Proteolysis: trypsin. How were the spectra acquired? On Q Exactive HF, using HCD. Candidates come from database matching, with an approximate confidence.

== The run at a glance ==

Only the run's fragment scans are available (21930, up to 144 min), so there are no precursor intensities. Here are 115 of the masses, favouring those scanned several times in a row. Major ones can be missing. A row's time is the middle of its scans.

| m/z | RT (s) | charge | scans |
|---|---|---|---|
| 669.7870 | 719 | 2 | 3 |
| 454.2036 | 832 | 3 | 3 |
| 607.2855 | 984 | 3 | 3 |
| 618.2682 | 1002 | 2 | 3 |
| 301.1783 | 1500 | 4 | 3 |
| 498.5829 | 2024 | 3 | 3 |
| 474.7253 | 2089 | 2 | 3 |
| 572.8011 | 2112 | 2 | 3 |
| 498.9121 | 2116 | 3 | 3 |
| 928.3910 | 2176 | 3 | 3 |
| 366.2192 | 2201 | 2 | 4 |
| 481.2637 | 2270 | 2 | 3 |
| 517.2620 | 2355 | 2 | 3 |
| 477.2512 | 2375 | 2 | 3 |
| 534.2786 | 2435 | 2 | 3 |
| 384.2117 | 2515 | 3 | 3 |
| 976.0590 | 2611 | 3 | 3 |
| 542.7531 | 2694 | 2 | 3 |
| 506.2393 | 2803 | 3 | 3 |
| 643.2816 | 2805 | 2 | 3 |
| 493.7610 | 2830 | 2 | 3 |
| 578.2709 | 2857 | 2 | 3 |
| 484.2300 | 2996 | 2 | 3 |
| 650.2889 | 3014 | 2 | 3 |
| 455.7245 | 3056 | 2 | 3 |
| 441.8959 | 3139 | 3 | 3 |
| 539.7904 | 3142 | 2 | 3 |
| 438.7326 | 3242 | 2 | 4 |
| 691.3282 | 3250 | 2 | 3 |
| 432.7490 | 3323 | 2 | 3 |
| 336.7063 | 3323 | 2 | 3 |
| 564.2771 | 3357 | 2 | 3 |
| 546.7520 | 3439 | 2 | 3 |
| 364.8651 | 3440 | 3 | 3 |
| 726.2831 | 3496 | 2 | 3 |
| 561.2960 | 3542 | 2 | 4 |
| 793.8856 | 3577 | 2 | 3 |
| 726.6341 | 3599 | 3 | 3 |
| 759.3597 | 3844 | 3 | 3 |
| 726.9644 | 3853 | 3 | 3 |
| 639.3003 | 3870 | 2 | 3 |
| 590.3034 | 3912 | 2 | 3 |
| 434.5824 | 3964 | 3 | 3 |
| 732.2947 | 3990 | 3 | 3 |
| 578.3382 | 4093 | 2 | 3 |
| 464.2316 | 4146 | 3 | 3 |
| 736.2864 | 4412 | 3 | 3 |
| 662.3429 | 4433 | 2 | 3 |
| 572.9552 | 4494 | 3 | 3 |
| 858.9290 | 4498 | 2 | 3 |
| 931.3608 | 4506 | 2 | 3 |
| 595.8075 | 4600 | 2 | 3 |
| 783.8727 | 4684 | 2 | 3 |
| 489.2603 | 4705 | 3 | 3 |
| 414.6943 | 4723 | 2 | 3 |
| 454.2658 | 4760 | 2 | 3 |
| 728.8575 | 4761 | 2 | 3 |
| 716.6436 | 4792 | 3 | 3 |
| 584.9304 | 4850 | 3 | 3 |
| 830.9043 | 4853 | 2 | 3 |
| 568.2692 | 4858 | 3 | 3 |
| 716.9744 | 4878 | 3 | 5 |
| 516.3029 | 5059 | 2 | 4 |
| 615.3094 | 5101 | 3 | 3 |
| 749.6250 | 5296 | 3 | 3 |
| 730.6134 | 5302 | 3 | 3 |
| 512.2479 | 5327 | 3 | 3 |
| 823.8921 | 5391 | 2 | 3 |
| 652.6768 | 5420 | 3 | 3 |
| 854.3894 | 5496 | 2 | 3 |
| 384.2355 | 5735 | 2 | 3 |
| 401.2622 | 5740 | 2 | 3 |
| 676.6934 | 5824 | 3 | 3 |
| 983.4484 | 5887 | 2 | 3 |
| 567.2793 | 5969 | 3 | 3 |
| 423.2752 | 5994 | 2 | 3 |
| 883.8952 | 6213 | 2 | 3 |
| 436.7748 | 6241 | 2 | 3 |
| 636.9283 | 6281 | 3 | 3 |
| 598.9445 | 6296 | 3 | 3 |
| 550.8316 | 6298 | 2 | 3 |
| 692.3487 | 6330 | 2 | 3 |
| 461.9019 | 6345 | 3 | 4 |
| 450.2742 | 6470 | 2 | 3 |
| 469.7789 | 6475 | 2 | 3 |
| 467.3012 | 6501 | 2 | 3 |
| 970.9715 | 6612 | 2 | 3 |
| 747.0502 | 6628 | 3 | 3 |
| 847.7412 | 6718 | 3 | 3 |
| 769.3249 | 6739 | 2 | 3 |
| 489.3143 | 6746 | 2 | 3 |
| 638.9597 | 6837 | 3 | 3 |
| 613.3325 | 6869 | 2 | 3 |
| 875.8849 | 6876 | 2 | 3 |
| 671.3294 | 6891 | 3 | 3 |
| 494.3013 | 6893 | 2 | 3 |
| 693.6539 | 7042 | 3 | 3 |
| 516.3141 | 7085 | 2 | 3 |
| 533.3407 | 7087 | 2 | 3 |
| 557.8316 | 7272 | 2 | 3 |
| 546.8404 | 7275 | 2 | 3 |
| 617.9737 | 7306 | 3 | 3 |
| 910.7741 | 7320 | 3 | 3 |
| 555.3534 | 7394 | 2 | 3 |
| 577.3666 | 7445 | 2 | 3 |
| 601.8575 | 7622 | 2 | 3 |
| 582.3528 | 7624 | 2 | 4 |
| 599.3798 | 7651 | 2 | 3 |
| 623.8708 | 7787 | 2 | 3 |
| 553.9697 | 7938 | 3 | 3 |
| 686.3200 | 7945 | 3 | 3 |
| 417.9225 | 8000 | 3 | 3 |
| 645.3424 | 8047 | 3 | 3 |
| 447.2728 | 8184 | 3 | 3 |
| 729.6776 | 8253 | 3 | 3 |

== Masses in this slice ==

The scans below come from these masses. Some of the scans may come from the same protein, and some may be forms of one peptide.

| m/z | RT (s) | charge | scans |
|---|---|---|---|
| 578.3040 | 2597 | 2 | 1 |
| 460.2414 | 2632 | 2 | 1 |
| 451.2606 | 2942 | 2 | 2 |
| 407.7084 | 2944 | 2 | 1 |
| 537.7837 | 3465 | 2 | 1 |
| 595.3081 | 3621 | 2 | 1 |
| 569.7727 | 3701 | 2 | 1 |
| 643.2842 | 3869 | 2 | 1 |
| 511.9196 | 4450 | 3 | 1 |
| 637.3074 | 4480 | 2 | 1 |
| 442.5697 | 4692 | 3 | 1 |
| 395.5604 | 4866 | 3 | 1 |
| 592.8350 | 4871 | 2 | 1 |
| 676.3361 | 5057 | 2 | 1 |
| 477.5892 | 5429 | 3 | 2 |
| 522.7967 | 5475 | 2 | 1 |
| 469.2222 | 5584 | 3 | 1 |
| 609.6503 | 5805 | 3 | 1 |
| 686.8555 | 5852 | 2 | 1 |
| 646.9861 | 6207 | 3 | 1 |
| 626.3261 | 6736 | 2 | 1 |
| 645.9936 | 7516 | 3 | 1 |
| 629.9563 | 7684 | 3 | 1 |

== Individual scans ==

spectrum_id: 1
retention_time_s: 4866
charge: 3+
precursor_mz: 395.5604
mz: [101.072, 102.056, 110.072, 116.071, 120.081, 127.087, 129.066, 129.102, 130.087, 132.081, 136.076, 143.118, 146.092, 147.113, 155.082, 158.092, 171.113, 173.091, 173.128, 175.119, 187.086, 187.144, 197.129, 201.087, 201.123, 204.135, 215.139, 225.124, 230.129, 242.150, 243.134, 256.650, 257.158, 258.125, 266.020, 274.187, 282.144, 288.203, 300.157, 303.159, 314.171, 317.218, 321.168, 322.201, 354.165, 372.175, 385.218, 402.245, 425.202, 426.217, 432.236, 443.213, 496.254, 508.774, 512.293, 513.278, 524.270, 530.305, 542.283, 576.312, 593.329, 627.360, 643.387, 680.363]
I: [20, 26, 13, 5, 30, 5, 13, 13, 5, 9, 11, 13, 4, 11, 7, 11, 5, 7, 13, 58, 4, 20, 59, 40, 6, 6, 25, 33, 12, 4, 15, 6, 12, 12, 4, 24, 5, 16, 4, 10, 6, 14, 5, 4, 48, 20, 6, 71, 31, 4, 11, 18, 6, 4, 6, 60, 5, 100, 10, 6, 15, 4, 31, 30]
Fragment annotation: 175.119 -> y1; 274.187 -> y2; 402.245 -> y3; 530.305 -> y4; 643.387 -> y5; 322.201 -> y5++; 243.134 -> b2; 372.175 -> b3; 443.213 -> b4; 542.283 -> b5; 158.092 -> y1-NH3; 257.158 -> y2-NH3; 385.218 -> y3-NH3; 512.293 -> y4-H2O; 513.278 -> y4-NH3; 225.124 -> b2-H2O; 354.165 -> b3-H2O; 425.202 -> b4-H2O; 524.270 -> b5-H2O; 102.056 -> a1; 215.139 -> a2; 143.118 -> internal AV-CO; 171.113 -> internal AV; 173.091 -> internal EA-CO; 201.087 -> internal EA; 242.150 -> internal IQ; 282.144 -> internal EAV-H2O; 300.157 -> internal EAV; 314.171 -> internal LEA; 101.072 -> immonium Q
Interpretation: ELEAVIQQVR
Match probability: 99%

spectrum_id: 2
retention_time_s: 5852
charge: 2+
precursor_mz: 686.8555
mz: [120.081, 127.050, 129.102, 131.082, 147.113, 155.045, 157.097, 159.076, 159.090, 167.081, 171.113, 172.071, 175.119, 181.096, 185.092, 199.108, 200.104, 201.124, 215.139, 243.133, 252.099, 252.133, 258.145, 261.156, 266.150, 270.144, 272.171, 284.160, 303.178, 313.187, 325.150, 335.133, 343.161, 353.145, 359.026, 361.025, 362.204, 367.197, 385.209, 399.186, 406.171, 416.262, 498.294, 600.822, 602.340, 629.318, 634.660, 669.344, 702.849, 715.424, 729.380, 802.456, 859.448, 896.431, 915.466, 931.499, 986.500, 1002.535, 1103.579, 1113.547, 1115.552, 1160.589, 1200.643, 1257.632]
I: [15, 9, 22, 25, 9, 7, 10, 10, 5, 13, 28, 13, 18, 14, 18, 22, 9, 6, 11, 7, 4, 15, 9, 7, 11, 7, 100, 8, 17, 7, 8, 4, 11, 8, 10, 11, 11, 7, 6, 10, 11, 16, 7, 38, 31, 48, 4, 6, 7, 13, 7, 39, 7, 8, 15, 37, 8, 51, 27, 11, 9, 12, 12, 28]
Fragment annotation: 175.119 -> y1; 303.178 -> y3; 416.262 -> y4; 602.340 -> y5; 715.424 -> y6; 802.456 -> y7; 931.499 -> y8; 1002.535 -> y9; 1103.579 -> y10; 1200.643 -> y11; 600.822 -> y11++; 172.071 -> b2; 155.045 -> b2-NH3; 252.099 -> b3-NH3; 353.145 -> b4-NH3; 252.133 -> internal PTA-H2O; 270.144 -> internal PTA; 399.186 -> internal PTAE; 159.090 -> immonium W
Interpretation: GNPTAESLWLGAR via the M+1 peak
Match probability: 99%

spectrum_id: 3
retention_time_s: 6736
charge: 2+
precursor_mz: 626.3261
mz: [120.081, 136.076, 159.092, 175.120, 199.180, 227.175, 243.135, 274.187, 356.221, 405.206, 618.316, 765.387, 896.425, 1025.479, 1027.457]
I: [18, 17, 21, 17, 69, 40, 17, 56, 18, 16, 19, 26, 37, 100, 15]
Fragment annotation: 175.120 -> y1; 405.206 -> y3; 618.316 -> y5; 765.387 -> y6; 896.425 -> y7; 1025.479 -> y8; 227.175 -> b2; 356.221 -> b3; 199.180 -> a2; 243.135 -> internal LE; 120.081 -> immonium F
Interpretation: ILEMFNVTER
Match probability: 99%

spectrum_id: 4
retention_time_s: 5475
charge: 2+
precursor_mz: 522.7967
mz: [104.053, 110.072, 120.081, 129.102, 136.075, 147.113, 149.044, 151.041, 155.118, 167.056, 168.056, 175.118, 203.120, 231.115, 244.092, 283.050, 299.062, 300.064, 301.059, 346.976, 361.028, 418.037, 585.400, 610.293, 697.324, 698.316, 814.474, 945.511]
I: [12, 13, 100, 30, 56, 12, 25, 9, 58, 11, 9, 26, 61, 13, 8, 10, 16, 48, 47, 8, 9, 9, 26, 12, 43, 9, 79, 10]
Fragment annotation: 175.118 -> y1; 585.400 -> y5; 814.474 -> y7; 945.511 -> y8; 231.115 -> b2; 203.120 -> a2; 104.053 -> immonium M
Interpretation: VMNDLLLAR
Match probability: 98%

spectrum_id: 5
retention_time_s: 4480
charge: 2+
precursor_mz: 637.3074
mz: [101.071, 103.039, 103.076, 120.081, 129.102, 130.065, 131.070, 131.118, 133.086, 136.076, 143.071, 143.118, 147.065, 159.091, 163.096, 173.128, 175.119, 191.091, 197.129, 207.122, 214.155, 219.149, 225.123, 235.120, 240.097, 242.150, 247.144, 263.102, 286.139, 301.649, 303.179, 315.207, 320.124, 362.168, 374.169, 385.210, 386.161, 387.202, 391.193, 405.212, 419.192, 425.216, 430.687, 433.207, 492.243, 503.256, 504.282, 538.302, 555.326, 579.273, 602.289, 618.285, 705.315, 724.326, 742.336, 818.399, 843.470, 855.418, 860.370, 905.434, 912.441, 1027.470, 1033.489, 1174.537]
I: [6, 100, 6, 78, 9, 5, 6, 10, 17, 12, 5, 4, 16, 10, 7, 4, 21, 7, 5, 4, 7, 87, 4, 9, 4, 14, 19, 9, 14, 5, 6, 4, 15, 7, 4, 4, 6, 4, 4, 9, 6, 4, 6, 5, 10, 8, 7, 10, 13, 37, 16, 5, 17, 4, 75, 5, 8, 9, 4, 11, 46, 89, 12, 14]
Fragment annotation: 175.119 -> y1; 391.193 -> y3; 492.243 -> y4; 579.273 -> y5; 742.336 -> y6; 855.418 -> y7; 912.441 -> y8; 1027.470 -> y9; 1174.537 -> y10; 247.144 -> b2; 362.168 -> b3; 419.192 -> b4; 374.169 -> y3-NH3; 724.326 -> y6-H2O; 219.149 -> a2; 263.102 -> internal FD; 286.139 -> internal DGL; 320.124 -> internal FDG; 433.207 -> internal FDGL; 120.081 -> immonium F; 136.076 -> immonium Y
Interpretation: VFDGLYSTSER
Match probability: 99%

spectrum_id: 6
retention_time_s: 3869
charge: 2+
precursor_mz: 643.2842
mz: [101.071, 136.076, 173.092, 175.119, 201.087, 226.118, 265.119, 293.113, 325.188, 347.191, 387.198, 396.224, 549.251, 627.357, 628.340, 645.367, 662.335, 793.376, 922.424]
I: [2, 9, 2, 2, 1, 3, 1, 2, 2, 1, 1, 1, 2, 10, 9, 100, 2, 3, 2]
Fragment annotation: none made
Interpretation: unknown

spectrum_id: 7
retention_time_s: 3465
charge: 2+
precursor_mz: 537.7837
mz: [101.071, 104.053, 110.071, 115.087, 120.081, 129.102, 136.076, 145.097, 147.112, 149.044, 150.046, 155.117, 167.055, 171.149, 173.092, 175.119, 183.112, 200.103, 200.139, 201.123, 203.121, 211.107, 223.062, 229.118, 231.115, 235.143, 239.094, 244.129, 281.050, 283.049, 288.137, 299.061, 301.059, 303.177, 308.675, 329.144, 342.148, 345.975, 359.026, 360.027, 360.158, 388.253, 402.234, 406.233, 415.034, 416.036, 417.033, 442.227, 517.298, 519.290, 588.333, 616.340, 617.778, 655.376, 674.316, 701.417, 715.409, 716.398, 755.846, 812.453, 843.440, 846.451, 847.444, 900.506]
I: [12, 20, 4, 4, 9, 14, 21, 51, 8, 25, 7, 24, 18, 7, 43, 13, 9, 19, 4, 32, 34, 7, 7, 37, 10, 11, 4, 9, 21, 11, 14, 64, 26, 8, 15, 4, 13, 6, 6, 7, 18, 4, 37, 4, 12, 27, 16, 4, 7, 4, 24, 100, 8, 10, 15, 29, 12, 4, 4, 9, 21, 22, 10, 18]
Fragment annotation: 175.119 -> y1; 519.290 -> y5; 616.340 -> y6; 308.675 -> y6++; 715.409 -> y7; 846.451 -> y8; 229.118 -> b2; 360.158 -> b3; 211.107 -> b2-H2O; 342.148 -> b3-H2O; 201.123 -> a2; 442.227 -> internal PSAVS; 104.053 -> immonium M
Interpretation: EVMVPSAVSR
Match probability: 99%

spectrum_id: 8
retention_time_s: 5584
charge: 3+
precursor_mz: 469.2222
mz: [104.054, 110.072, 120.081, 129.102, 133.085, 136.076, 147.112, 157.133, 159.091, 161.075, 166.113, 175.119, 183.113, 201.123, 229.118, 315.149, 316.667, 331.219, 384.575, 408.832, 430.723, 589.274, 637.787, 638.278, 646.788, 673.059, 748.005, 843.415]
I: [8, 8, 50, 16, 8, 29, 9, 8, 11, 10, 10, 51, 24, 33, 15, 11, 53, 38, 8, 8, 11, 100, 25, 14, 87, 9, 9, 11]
Fragment annotation: 175.119 -> y1; 331.219 -> y2; 166.113 -> y2++; 316.667 -> y4++; 430.723 -> y6++; 589.274 -> y9++; 646.788 -> y10++; 229.118 -> b2; 843.415 -> y6-NH3; 637.787 -> y10-H2O++; 638.278 -> y10-NH3++; 201.123 -> a2; 104.054 -> immonium M; 159.091 -> immonium W
Interpretation: LDGMELDWDRR
Match probability: 99%

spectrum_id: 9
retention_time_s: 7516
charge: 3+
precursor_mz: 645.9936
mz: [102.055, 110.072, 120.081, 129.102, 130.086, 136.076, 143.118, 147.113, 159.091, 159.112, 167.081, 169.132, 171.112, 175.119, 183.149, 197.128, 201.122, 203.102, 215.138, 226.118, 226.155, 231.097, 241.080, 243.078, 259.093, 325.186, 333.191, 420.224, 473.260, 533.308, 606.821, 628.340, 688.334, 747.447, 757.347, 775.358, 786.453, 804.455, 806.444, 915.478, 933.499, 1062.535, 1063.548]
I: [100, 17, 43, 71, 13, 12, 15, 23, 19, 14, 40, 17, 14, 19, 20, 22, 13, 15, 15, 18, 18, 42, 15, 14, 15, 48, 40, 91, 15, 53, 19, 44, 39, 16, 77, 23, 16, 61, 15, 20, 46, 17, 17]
Fragment annotation: 147.113 -> y1; 333.191 -> y2; 420.224 -> y3; 533.308 -> y4; 747.447 -> y6; 804.455 -> y7; 933.499 -> y8; 1062.535 -> y9; 197.128 -> b2; 325.186 -> b3; 688.334 -> b6; 775.358 -> b7; 129.102 -> y1-H2O; 130.086 -> y1-NH3; 786.453 -> y7-H2O; 757.347 -> b7-H2O; 169.132 -> a2; 201.122 -> internal IS; 215.138 -> internal TL; 226.118 -> internal PQ; 231.097 -> internal EE-CO; 241.080 -> internal EE-H2O; 259.093 -> internal EE; 102.055 -> immonium E; 120.081 -> immonium F; 159.091 -> immonium W
Interpretation: VPQFSESVEEGTLISWK
Match probability: 99%

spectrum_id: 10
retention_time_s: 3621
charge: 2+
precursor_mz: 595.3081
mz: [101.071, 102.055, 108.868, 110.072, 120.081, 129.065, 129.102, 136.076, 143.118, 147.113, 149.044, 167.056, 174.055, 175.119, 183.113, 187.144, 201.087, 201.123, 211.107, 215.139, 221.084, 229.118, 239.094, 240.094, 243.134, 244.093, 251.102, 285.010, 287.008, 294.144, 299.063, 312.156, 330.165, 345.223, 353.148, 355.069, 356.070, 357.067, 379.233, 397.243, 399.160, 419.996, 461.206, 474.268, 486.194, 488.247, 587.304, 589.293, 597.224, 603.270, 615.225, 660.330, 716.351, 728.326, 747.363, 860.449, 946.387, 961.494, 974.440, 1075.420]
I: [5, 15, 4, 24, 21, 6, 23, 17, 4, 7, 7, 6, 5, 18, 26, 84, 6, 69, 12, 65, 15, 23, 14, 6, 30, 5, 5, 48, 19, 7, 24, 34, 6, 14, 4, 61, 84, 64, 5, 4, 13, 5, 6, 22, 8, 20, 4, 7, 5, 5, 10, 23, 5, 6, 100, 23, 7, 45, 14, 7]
Fragment annotation: 175.119 -> y1; 345.223 -> y3; 474.268 -> y4; 589.293 -> y5; 660.330 -> y6; 747.363 -> y7; 860.449 -> y8; 961.494 -> y9; 229.118 -> b2; 330.165 -> b3; 716.351 -> b7; 211.107 -> b2-H2O; 312.156 -> b3-H2O; 102.055 -> a1; 201.123 -> a2
Interpretation: EVTLSADEGIR
Match probability: 99%

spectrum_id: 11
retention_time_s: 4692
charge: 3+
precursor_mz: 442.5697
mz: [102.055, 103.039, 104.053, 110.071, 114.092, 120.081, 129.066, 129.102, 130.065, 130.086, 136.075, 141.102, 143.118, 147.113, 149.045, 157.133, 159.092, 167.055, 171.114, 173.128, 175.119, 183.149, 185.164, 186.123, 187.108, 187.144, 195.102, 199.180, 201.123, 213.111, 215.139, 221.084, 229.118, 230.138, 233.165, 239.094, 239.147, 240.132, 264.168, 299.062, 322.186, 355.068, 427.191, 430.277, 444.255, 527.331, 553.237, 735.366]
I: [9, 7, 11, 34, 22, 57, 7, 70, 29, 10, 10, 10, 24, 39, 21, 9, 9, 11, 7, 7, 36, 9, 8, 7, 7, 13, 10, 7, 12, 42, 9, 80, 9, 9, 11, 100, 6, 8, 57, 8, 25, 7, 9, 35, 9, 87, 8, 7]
Fragment annotation: 175.119 -> y1; 430.277 -> y4; 527.331 -> y5; 264.168 -> y5++; 427.191 -> b4; 240.132 -> internal PAA; 110.071 -> immonium H; 159.092 -> immonium W
Interpretation: TTHSWSVPAALR
Match probability: 90%

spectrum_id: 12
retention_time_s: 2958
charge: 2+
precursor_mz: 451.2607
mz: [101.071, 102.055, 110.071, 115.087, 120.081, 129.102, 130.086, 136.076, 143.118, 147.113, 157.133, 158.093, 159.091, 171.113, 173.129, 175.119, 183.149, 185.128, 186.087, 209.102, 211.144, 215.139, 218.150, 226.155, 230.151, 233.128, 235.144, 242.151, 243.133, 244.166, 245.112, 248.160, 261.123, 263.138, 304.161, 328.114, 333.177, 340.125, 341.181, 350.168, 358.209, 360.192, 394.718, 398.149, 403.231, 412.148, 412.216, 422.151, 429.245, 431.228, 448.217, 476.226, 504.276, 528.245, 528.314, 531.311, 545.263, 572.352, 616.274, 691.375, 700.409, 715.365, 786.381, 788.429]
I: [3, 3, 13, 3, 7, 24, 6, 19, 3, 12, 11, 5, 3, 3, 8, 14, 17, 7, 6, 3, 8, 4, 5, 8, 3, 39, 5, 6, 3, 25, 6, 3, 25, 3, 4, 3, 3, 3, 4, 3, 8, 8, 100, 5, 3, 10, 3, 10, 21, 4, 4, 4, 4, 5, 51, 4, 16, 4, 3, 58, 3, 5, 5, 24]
Fragment annotation: 147.113 -> y1; 244.166 -> y2; 358.209 -> y3; 429.245 -> y4; 528.314 -> y5; 691.375 -> y6; 788.429 -> y7; 394.718 -> y7++; 211.144 -> b2; 129.102 -> y1-H2O; 130.086 -> y1-NH3; 226.155 -> y2-H2O; 341.181 -> y3-NH3; 412.216 -> y4-NH3; 183.149 -> a2; 143.118 -> internal VA-CO; 158.093 -> internal AN-CO; 171.113 -> internal VA; 186.087 -> internal AN; 233.128 -> internal PY-CO; 235.144 -> internal YV-CO; 261.123 -> internal PY; 263.138 -> internal YV; 360.192 -> internal PYV; 431.228 -> internal PYVA; 448.217 -> internal YVAN; 136.076 -> immonium Y
Interpretation: IPYVANPK
Match probability: 99%

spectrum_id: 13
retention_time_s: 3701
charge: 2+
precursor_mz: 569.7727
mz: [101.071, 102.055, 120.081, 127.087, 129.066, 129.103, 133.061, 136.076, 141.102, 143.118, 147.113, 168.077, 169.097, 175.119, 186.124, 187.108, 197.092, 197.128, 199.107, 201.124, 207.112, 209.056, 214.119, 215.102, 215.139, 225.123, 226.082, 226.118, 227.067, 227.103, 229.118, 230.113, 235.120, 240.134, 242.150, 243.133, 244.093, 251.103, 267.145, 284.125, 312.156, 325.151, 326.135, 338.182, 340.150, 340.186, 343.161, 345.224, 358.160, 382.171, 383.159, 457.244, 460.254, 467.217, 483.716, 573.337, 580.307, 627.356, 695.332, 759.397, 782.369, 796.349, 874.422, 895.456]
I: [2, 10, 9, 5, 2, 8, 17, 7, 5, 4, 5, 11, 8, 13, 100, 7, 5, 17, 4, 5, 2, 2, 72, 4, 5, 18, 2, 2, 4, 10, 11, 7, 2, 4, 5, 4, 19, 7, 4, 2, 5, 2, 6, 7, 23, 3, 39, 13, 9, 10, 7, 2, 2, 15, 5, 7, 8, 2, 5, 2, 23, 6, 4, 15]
Fragment annotation: 175.119 -> y1; 338.182 -> y2; 467.217 -> y3; 580.307 -> y4; 695.332 -> y5; 782.369 -> y6; 895.456 -> y7; 244.093 -> b2; 226.082 -> b2-H2O; 227.067 -> b2-NH3; 340.150 -> b3-NH3; 358.160 -> internal DIE; 101.071 -> immonium Q; 102.055 -> immonium E; 136.076 -> immonium Y
Interpretation: DQLSDIEYR
Match probability: 99%

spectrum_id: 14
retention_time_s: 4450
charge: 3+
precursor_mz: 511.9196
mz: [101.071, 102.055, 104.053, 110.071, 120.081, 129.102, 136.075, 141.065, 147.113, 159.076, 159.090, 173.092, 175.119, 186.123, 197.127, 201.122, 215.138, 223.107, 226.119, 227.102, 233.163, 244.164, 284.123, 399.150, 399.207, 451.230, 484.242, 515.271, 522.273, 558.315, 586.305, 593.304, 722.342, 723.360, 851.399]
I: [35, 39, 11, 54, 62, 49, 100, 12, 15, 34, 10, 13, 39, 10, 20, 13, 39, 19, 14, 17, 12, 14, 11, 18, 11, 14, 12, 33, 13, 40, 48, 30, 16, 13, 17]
Fragment annotation: 175.119 -> y1; 451.230 -> y3; 226.119 -> y3++; 522.273 -> y4; 593.304 -> y5; 722.342 -> y6; 851.399 -> y7; 201.122 -> b3++; 515.271 -> b4; 586.305 -> b5; 558.315 -> a5; 102.055 -> immonium E; 120.081 -> immonium F
Interpretation: RFPNAPEEAAFER
Match probability: 99%

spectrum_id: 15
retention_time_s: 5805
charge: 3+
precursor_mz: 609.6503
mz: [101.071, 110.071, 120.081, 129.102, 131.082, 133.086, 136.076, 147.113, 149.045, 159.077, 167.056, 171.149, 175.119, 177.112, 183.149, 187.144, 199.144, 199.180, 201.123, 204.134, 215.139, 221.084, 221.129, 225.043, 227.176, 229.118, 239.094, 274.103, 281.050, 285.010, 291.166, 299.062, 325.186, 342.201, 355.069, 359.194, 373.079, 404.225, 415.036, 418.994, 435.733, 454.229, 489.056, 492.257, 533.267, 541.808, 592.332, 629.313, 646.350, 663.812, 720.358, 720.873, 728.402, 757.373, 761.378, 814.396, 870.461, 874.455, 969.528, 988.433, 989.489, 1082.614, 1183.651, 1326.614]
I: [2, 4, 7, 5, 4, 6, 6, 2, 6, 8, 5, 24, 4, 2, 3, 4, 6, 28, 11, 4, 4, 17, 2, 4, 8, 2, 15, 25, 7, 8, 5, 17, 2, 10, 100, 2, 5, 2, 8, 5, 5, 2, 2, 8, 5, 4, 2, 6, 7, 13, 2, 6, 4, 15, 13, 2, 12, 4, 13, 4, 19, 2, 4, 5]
Fragment annotation: 175.119 -> y1; 492.257 -> y4; 629.313 -> y5; 757.373 -> y7; 870.461 -> y8; 435.733 -> y8++; 969.528 -> y9; 1082.614 -> y10; 541.808 -> y10++; 1183.651 -> y11; 592.332 -> y11++; 159.077 -> b2; 274.103 -> b3; 131.082 -> a2; 101.071 -> immonium Q; 110.071 -> immonium H; 136.076 -> immonium Y
Interpretation: TGDIEQTIVLGAHGPYR
Match probability: 99%

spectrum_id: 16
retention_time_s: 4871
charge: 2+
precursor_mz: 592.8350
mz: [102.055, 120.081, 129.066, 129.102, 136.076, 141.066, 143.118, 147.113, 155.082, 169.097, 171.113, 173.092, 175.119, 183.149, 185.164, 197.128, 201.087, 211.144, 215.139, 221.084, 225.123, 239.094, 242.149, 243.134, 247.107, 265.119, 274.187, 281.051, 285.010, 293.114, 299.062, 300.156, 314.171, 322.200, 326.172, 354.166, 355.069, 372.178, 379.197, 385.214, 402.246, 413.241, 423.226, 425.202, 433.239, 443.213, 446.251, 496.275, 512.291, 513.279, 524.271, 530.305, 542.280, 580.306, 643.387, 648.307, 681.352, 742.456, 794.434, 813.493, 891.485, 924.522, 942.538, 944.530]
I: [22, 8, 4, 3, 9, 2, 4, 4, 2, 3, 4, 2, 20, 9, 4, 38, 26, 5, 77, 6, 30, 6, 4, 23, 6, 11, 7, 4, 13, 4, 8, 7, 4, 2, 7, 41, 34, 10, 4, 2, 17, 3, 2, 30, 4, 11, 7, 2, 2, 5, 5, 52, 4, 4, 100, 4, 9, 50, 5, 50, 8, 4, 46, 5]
Same neutral mass as scan 1, at another charge and at about the same time. Recurring here: scan 1's b4, b5, y1, y2, y3, y4, y5 and y5++.
Fragment annotation: 175.119 -> y1; 274.187 -> y2; 402.246 -> y3; 530.305 -> y4; 643.387 -> y5; 322.200 -> y5++; 742.456 -> y6; 813.493 -> y7; 942.538 -> y8; 243.134 -> b2; 372.178 -> b3; 443.213 -> b4; 542.280 -> b5; 512.291 -> y4-H2O; 513.279 -> y4-NH3; 924.522 -> y8-H2O; 225.123 -> b2-H2O; 354.166 -> b3-H2O; 425.202 -> b4-H2O; 524.271 -> b5-H2O; 102.055 -> a1; 215.139 -> a2; 143.118 -> internal AV-CO; 171.113 -> internal AV; 173.092 -> internal EA-CO; 201.087 -> internal EA; 242.149 -> internal IQ; 300.156 -> internal EAV; 314.171 -> internal LEA; 413.241 -> internal LEAV
Interpretation: ELEAVIQQVR
Match probability: 99%

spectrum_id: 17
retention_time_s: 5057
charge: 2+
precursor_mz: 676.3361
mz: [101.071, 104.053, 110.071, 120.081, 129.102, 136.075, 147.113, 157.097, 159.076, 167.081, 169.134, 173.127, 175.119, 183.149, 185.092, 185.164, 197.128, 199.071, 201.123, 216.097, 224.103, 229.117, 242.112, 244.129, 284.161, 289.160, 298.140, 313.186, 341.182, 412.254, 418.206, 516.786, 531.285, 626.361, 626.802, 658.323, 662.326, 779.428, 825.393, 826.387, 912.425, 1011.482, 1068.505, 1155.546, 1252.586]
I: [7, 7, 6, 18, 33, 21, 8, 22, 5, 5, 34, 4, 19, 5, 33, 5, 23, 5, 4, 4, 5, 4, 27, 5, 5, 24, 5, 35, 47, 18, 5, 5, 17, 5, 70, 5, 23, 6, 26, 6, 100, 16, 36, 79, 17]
Fragment annotation: 175.119 -> y1; 289.160 -> y2; 418.206 -> y3; 531.285 -> y4; 662.326 -> y5; 825.393 -> y6; 912.425 -> y7; 1011.482 -> y8; 1068.505 -> y9; 1155.546 -> y10; 1252.586 -> y11; 626.802 -> y11++; 197.128 -> b2; 284.161 -> b3; 341.182 -> b4; 169.134 -> a2; 313.186 -> a4; 129.102 -> internal GV-CO; 157.097 -> internal GV; 167.081 -> internal PS-H2O; 185.092 -> internal PS; 224.103 -> internal PSG-H2O; 242.112 -> internal PSG; 244.129 -> internal SGV; 104.053 -> immonium M; 136.075 -> immonium Y
Interpretation: VPSGVSYMLENR
Match probability: 99%

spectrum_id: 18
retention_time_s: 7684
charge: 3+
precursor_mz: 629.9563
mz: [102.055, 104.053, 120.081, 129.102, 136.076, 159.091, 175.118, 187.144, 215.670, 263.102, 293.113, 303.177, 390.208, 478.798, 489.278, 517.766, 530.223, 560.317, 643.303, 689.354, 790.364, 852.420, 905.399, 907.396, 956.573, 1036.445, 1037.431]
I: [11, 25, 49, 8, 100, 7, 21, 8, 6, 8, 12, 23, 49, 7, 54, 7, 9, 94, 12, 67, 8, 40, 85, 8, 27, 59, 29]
Fragment annotation: 175.118 -> y1; 303.177 -> y3; 390.208 -> y4; 489.278 -> y5; 560.317 -> y6; 689.354 -> y7; 852.420 -> y8; 530.223 -> b4; 643.303 -> b5; 790.364 -> b6; 905.399 -> b7; 1036.445 -> b8; 102.055 -> a1; 263.102 -> internal FD; 293.113 -> internal YE; 104.053 -> immonium M; 120.081 -> immonium F; 136.076 -> immonium Y
Interpretation: EREDLFDMYEAVSGAR
Match probability: 99%

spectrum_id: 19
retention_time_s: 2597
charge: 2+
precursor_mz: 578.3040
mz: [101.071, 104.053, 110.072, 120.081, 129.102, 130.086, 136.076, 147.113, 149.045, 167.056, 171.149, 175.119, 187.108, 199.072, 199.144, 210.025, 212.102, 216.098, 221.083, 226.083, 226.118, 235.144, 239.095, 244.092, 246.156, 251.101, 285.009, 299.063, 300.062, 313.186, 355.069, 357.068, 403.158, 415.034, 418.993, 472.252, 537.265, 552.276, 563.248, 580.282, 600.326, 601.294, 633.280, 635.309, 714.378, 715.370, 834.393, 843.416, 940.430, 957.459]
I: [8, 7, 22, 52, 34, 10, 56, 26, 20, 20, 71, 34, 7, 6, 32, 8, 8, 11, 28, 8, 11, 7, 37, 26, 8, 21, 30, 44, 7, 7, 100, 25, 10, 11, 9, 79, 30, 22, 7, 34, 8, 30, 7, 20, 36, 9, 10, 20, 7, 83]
Fragment annotation: 175.119 -> y1; 472.252 -> y4; 601.294 -> y5; 714.378 -> y6; 843.416 -> y7; 957.459 -> y8; 199.144 -> b2; 313.186 -> b3; 940.430 -> y8-NH3; 171.149 -> a2
Interpretation: VVNELEPAER
Match probability: 99%

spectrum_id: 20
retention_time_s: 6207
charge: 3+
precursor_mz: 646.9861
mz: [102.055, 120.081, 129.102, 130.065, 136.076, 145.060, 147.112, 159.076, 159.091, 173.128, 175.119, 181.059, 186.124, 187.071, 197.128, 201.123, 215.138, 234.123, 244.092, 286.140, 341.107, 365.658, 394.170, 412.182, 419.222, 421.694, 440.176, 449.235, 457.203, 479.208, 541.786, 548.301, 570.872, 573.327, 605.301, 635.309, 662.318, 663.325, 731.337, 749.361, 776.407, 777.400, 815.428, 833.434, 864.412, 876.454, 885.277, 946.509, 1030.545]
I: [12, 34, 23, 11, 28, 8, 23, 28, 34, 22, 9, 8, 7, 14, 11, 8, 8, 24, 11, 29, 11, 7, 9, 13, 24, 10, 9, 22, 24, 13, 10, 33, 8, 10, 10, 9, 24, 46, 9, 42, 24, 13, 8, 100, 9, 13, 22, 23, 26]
Fragment annotation: 147.112 -> y1; 449.235 -> y4; 548.301 -> y5; 663.325 -> y6; 776.407 -> y7; 833.434 -> y8; 946.509 -> y9; 244.092 -> b2; 457.203 -> b4; 129.102 -> y1-H2O; 815.428 -> y8-H2O; 341.107 -> b3-NH3; 440.176 -> b4-NH3; 286.140 -> internal GLD; 120.081 -> immonium F
Interpretation: QDNVFGSGTSLGLDVNTSK
Match probability: 99%

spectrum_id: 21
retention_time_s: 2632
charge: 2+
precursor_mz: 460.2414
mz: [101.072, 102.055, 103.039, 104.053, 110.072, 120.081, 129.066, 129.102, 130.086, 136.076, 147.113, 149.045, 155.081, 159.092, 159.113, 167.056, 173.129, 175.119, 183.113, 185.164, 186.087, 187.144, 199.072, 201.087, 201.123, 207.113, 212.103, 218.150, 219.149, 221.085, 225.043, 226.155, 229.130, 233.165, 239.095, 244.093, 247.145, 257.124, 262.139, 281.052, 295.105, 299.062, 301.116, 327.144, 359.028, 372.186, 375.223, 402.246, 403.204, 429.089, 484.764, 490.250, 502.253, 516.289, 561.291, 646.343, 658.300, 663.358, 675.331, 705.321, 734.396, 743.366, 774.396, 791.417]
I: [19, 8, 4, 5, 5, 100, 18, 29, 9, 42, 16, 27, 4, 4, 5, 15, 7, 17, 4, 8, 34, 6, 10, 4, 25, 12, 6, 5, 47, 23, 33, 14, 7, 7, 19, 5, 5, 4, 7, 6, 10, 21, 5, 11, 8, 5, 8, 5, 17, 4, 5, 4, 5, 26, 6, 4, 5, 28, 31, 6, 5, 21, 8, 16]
Fragment annotation: 175.119 -> y1; 403.204 -> y3; 516.289 -> y4; 663.358 -> y5; 734.396 -> y6; 791.417 -> y7; 129.066 -> b2; 186.087 -> b3; 257.124 -> b4; 774.396 -> y7-NH3; 101.072 -> a2; 229.130 -> a4; 120.081 -> immonium F
Interpretation: GAGAFLNNR
Match probability: 99%

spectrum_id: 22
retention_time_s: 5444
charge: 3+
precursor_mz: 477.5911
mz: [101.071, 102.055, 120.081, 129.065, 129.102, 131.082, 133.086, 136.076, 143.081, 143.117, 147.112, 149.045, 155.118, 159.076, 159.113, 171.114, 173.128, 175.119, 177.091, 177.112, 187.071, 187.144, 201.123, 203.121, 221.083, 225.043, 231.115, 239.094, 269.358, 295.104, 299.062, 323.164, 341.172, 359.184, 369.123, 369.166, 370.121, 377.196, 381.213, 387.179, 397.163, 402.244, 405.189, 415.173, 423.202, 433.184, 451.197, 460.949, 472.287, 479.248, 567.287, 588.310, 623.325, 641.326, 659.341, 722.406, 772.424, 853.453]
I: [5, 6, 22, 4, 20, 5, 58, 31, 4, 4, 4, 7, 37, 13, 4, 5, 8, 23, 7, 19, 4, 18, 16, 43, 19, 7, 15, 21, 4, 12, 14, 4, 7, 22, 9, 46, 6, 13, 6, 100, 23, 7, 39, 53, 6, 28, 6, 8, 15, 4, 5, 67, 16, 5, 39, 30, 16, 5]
Fragment annotation: 175.119 -> y1; 402.244 -> y3; 588.310 -> y5; 159.076 -> b2; 659.341 -> b7; 772.424 -> b8; 641.326 -> b7-H2O; 131.082 -> a2; 101.071 -> immonium Q; 102.055 -> immonium E
Interpretation: ASTTVAQLAGELNR
Match probability: 90%

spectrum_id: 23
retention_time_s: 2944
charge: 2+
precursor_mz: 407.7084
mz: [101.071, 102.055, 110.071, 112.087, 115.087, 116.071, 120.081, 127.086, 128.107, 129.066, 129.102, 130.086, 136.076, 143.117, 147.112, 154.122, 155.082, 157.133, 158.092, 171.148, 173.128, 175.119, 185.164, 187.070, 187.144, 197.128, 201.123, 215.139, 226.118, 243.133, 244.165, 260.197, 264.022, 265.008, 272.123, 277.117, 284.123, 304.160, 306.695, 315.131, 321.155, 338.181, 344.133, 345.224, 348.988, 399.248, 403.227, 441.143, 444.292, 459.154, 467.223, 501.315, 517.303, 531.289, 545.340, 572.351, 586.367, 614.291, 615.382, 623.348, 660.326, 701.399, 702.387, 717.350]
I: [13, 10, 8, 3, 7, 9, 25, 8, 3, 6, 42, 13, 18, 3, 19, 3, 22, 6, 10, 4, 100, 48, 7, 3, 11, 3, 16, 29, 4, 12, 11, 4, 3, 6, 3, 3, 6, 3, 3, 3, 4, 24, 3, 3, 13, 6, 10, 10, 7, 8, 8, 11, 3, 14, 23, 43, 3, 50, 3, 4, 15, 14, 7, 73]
Fragment annotation: 175.119 -> y1; 304.160 -> y2; 403.227 -> y3; 531.289 -> y4; 660.326 -> y5; 717.350 -> y6; 155.082 -> b2; 284.123 -> b3; 158.092 -> y1-NH3; 127.086 -> a2; 315.131 -> internal GEQ; 101.071 -> immonium Q; 102.055 -> immonium E; 112.087 -> immonium R-NH3
Interpretation: PGEQVER
Match probability: 90%

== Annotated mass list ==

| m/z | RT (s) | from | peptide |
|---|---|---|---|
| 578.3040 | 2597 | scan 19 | VVNELEPAER |
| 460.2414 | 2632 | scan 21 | GAGAFLNNR |
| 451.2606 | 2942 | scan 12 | IPYVANPK |
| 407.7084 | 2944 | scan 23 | PGEQVER |
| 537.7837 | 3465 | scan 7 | EVMVPSAVSR |
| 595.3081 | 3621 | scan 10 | EVTLSADEGIR |
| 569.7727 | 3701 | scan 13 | DQLSDIEYR |
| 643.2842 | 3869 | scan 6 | unlabelled |
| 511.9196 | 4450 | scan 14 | RFPNAPEEAAFER |
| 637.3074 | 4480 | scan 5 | VFDGLYSTSER |
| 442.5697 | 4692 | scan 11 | TTHSWSVPAALR |
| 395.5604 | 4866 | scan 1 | ELEAVIQQVR |
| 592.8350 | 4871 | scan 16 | ELEAVIQQVR |
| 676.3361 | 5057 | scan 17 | VPSGVSYMLENR |
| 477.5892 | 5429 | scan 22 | ASTTVAQLAGELNR |
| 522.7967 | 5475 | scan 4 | VMNDLLLAR |
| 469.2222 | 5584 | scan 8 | LDGMELDWDRR |
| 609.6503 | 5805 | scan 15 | TGDIEQTIVLGAHGPYR |
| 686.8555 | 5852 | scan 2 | GNPTAESLWLGAR via the M+1 peak |
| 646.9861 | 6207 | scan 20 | QDNVFGSGTSLGLDVNTSK |
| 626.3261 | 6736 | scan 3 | ILEMFNVTER |
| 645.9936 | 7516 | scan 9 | VPQFSESVEEGTLISWK |
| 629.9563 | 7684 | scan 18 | EREDLFDMYEAVSGAR |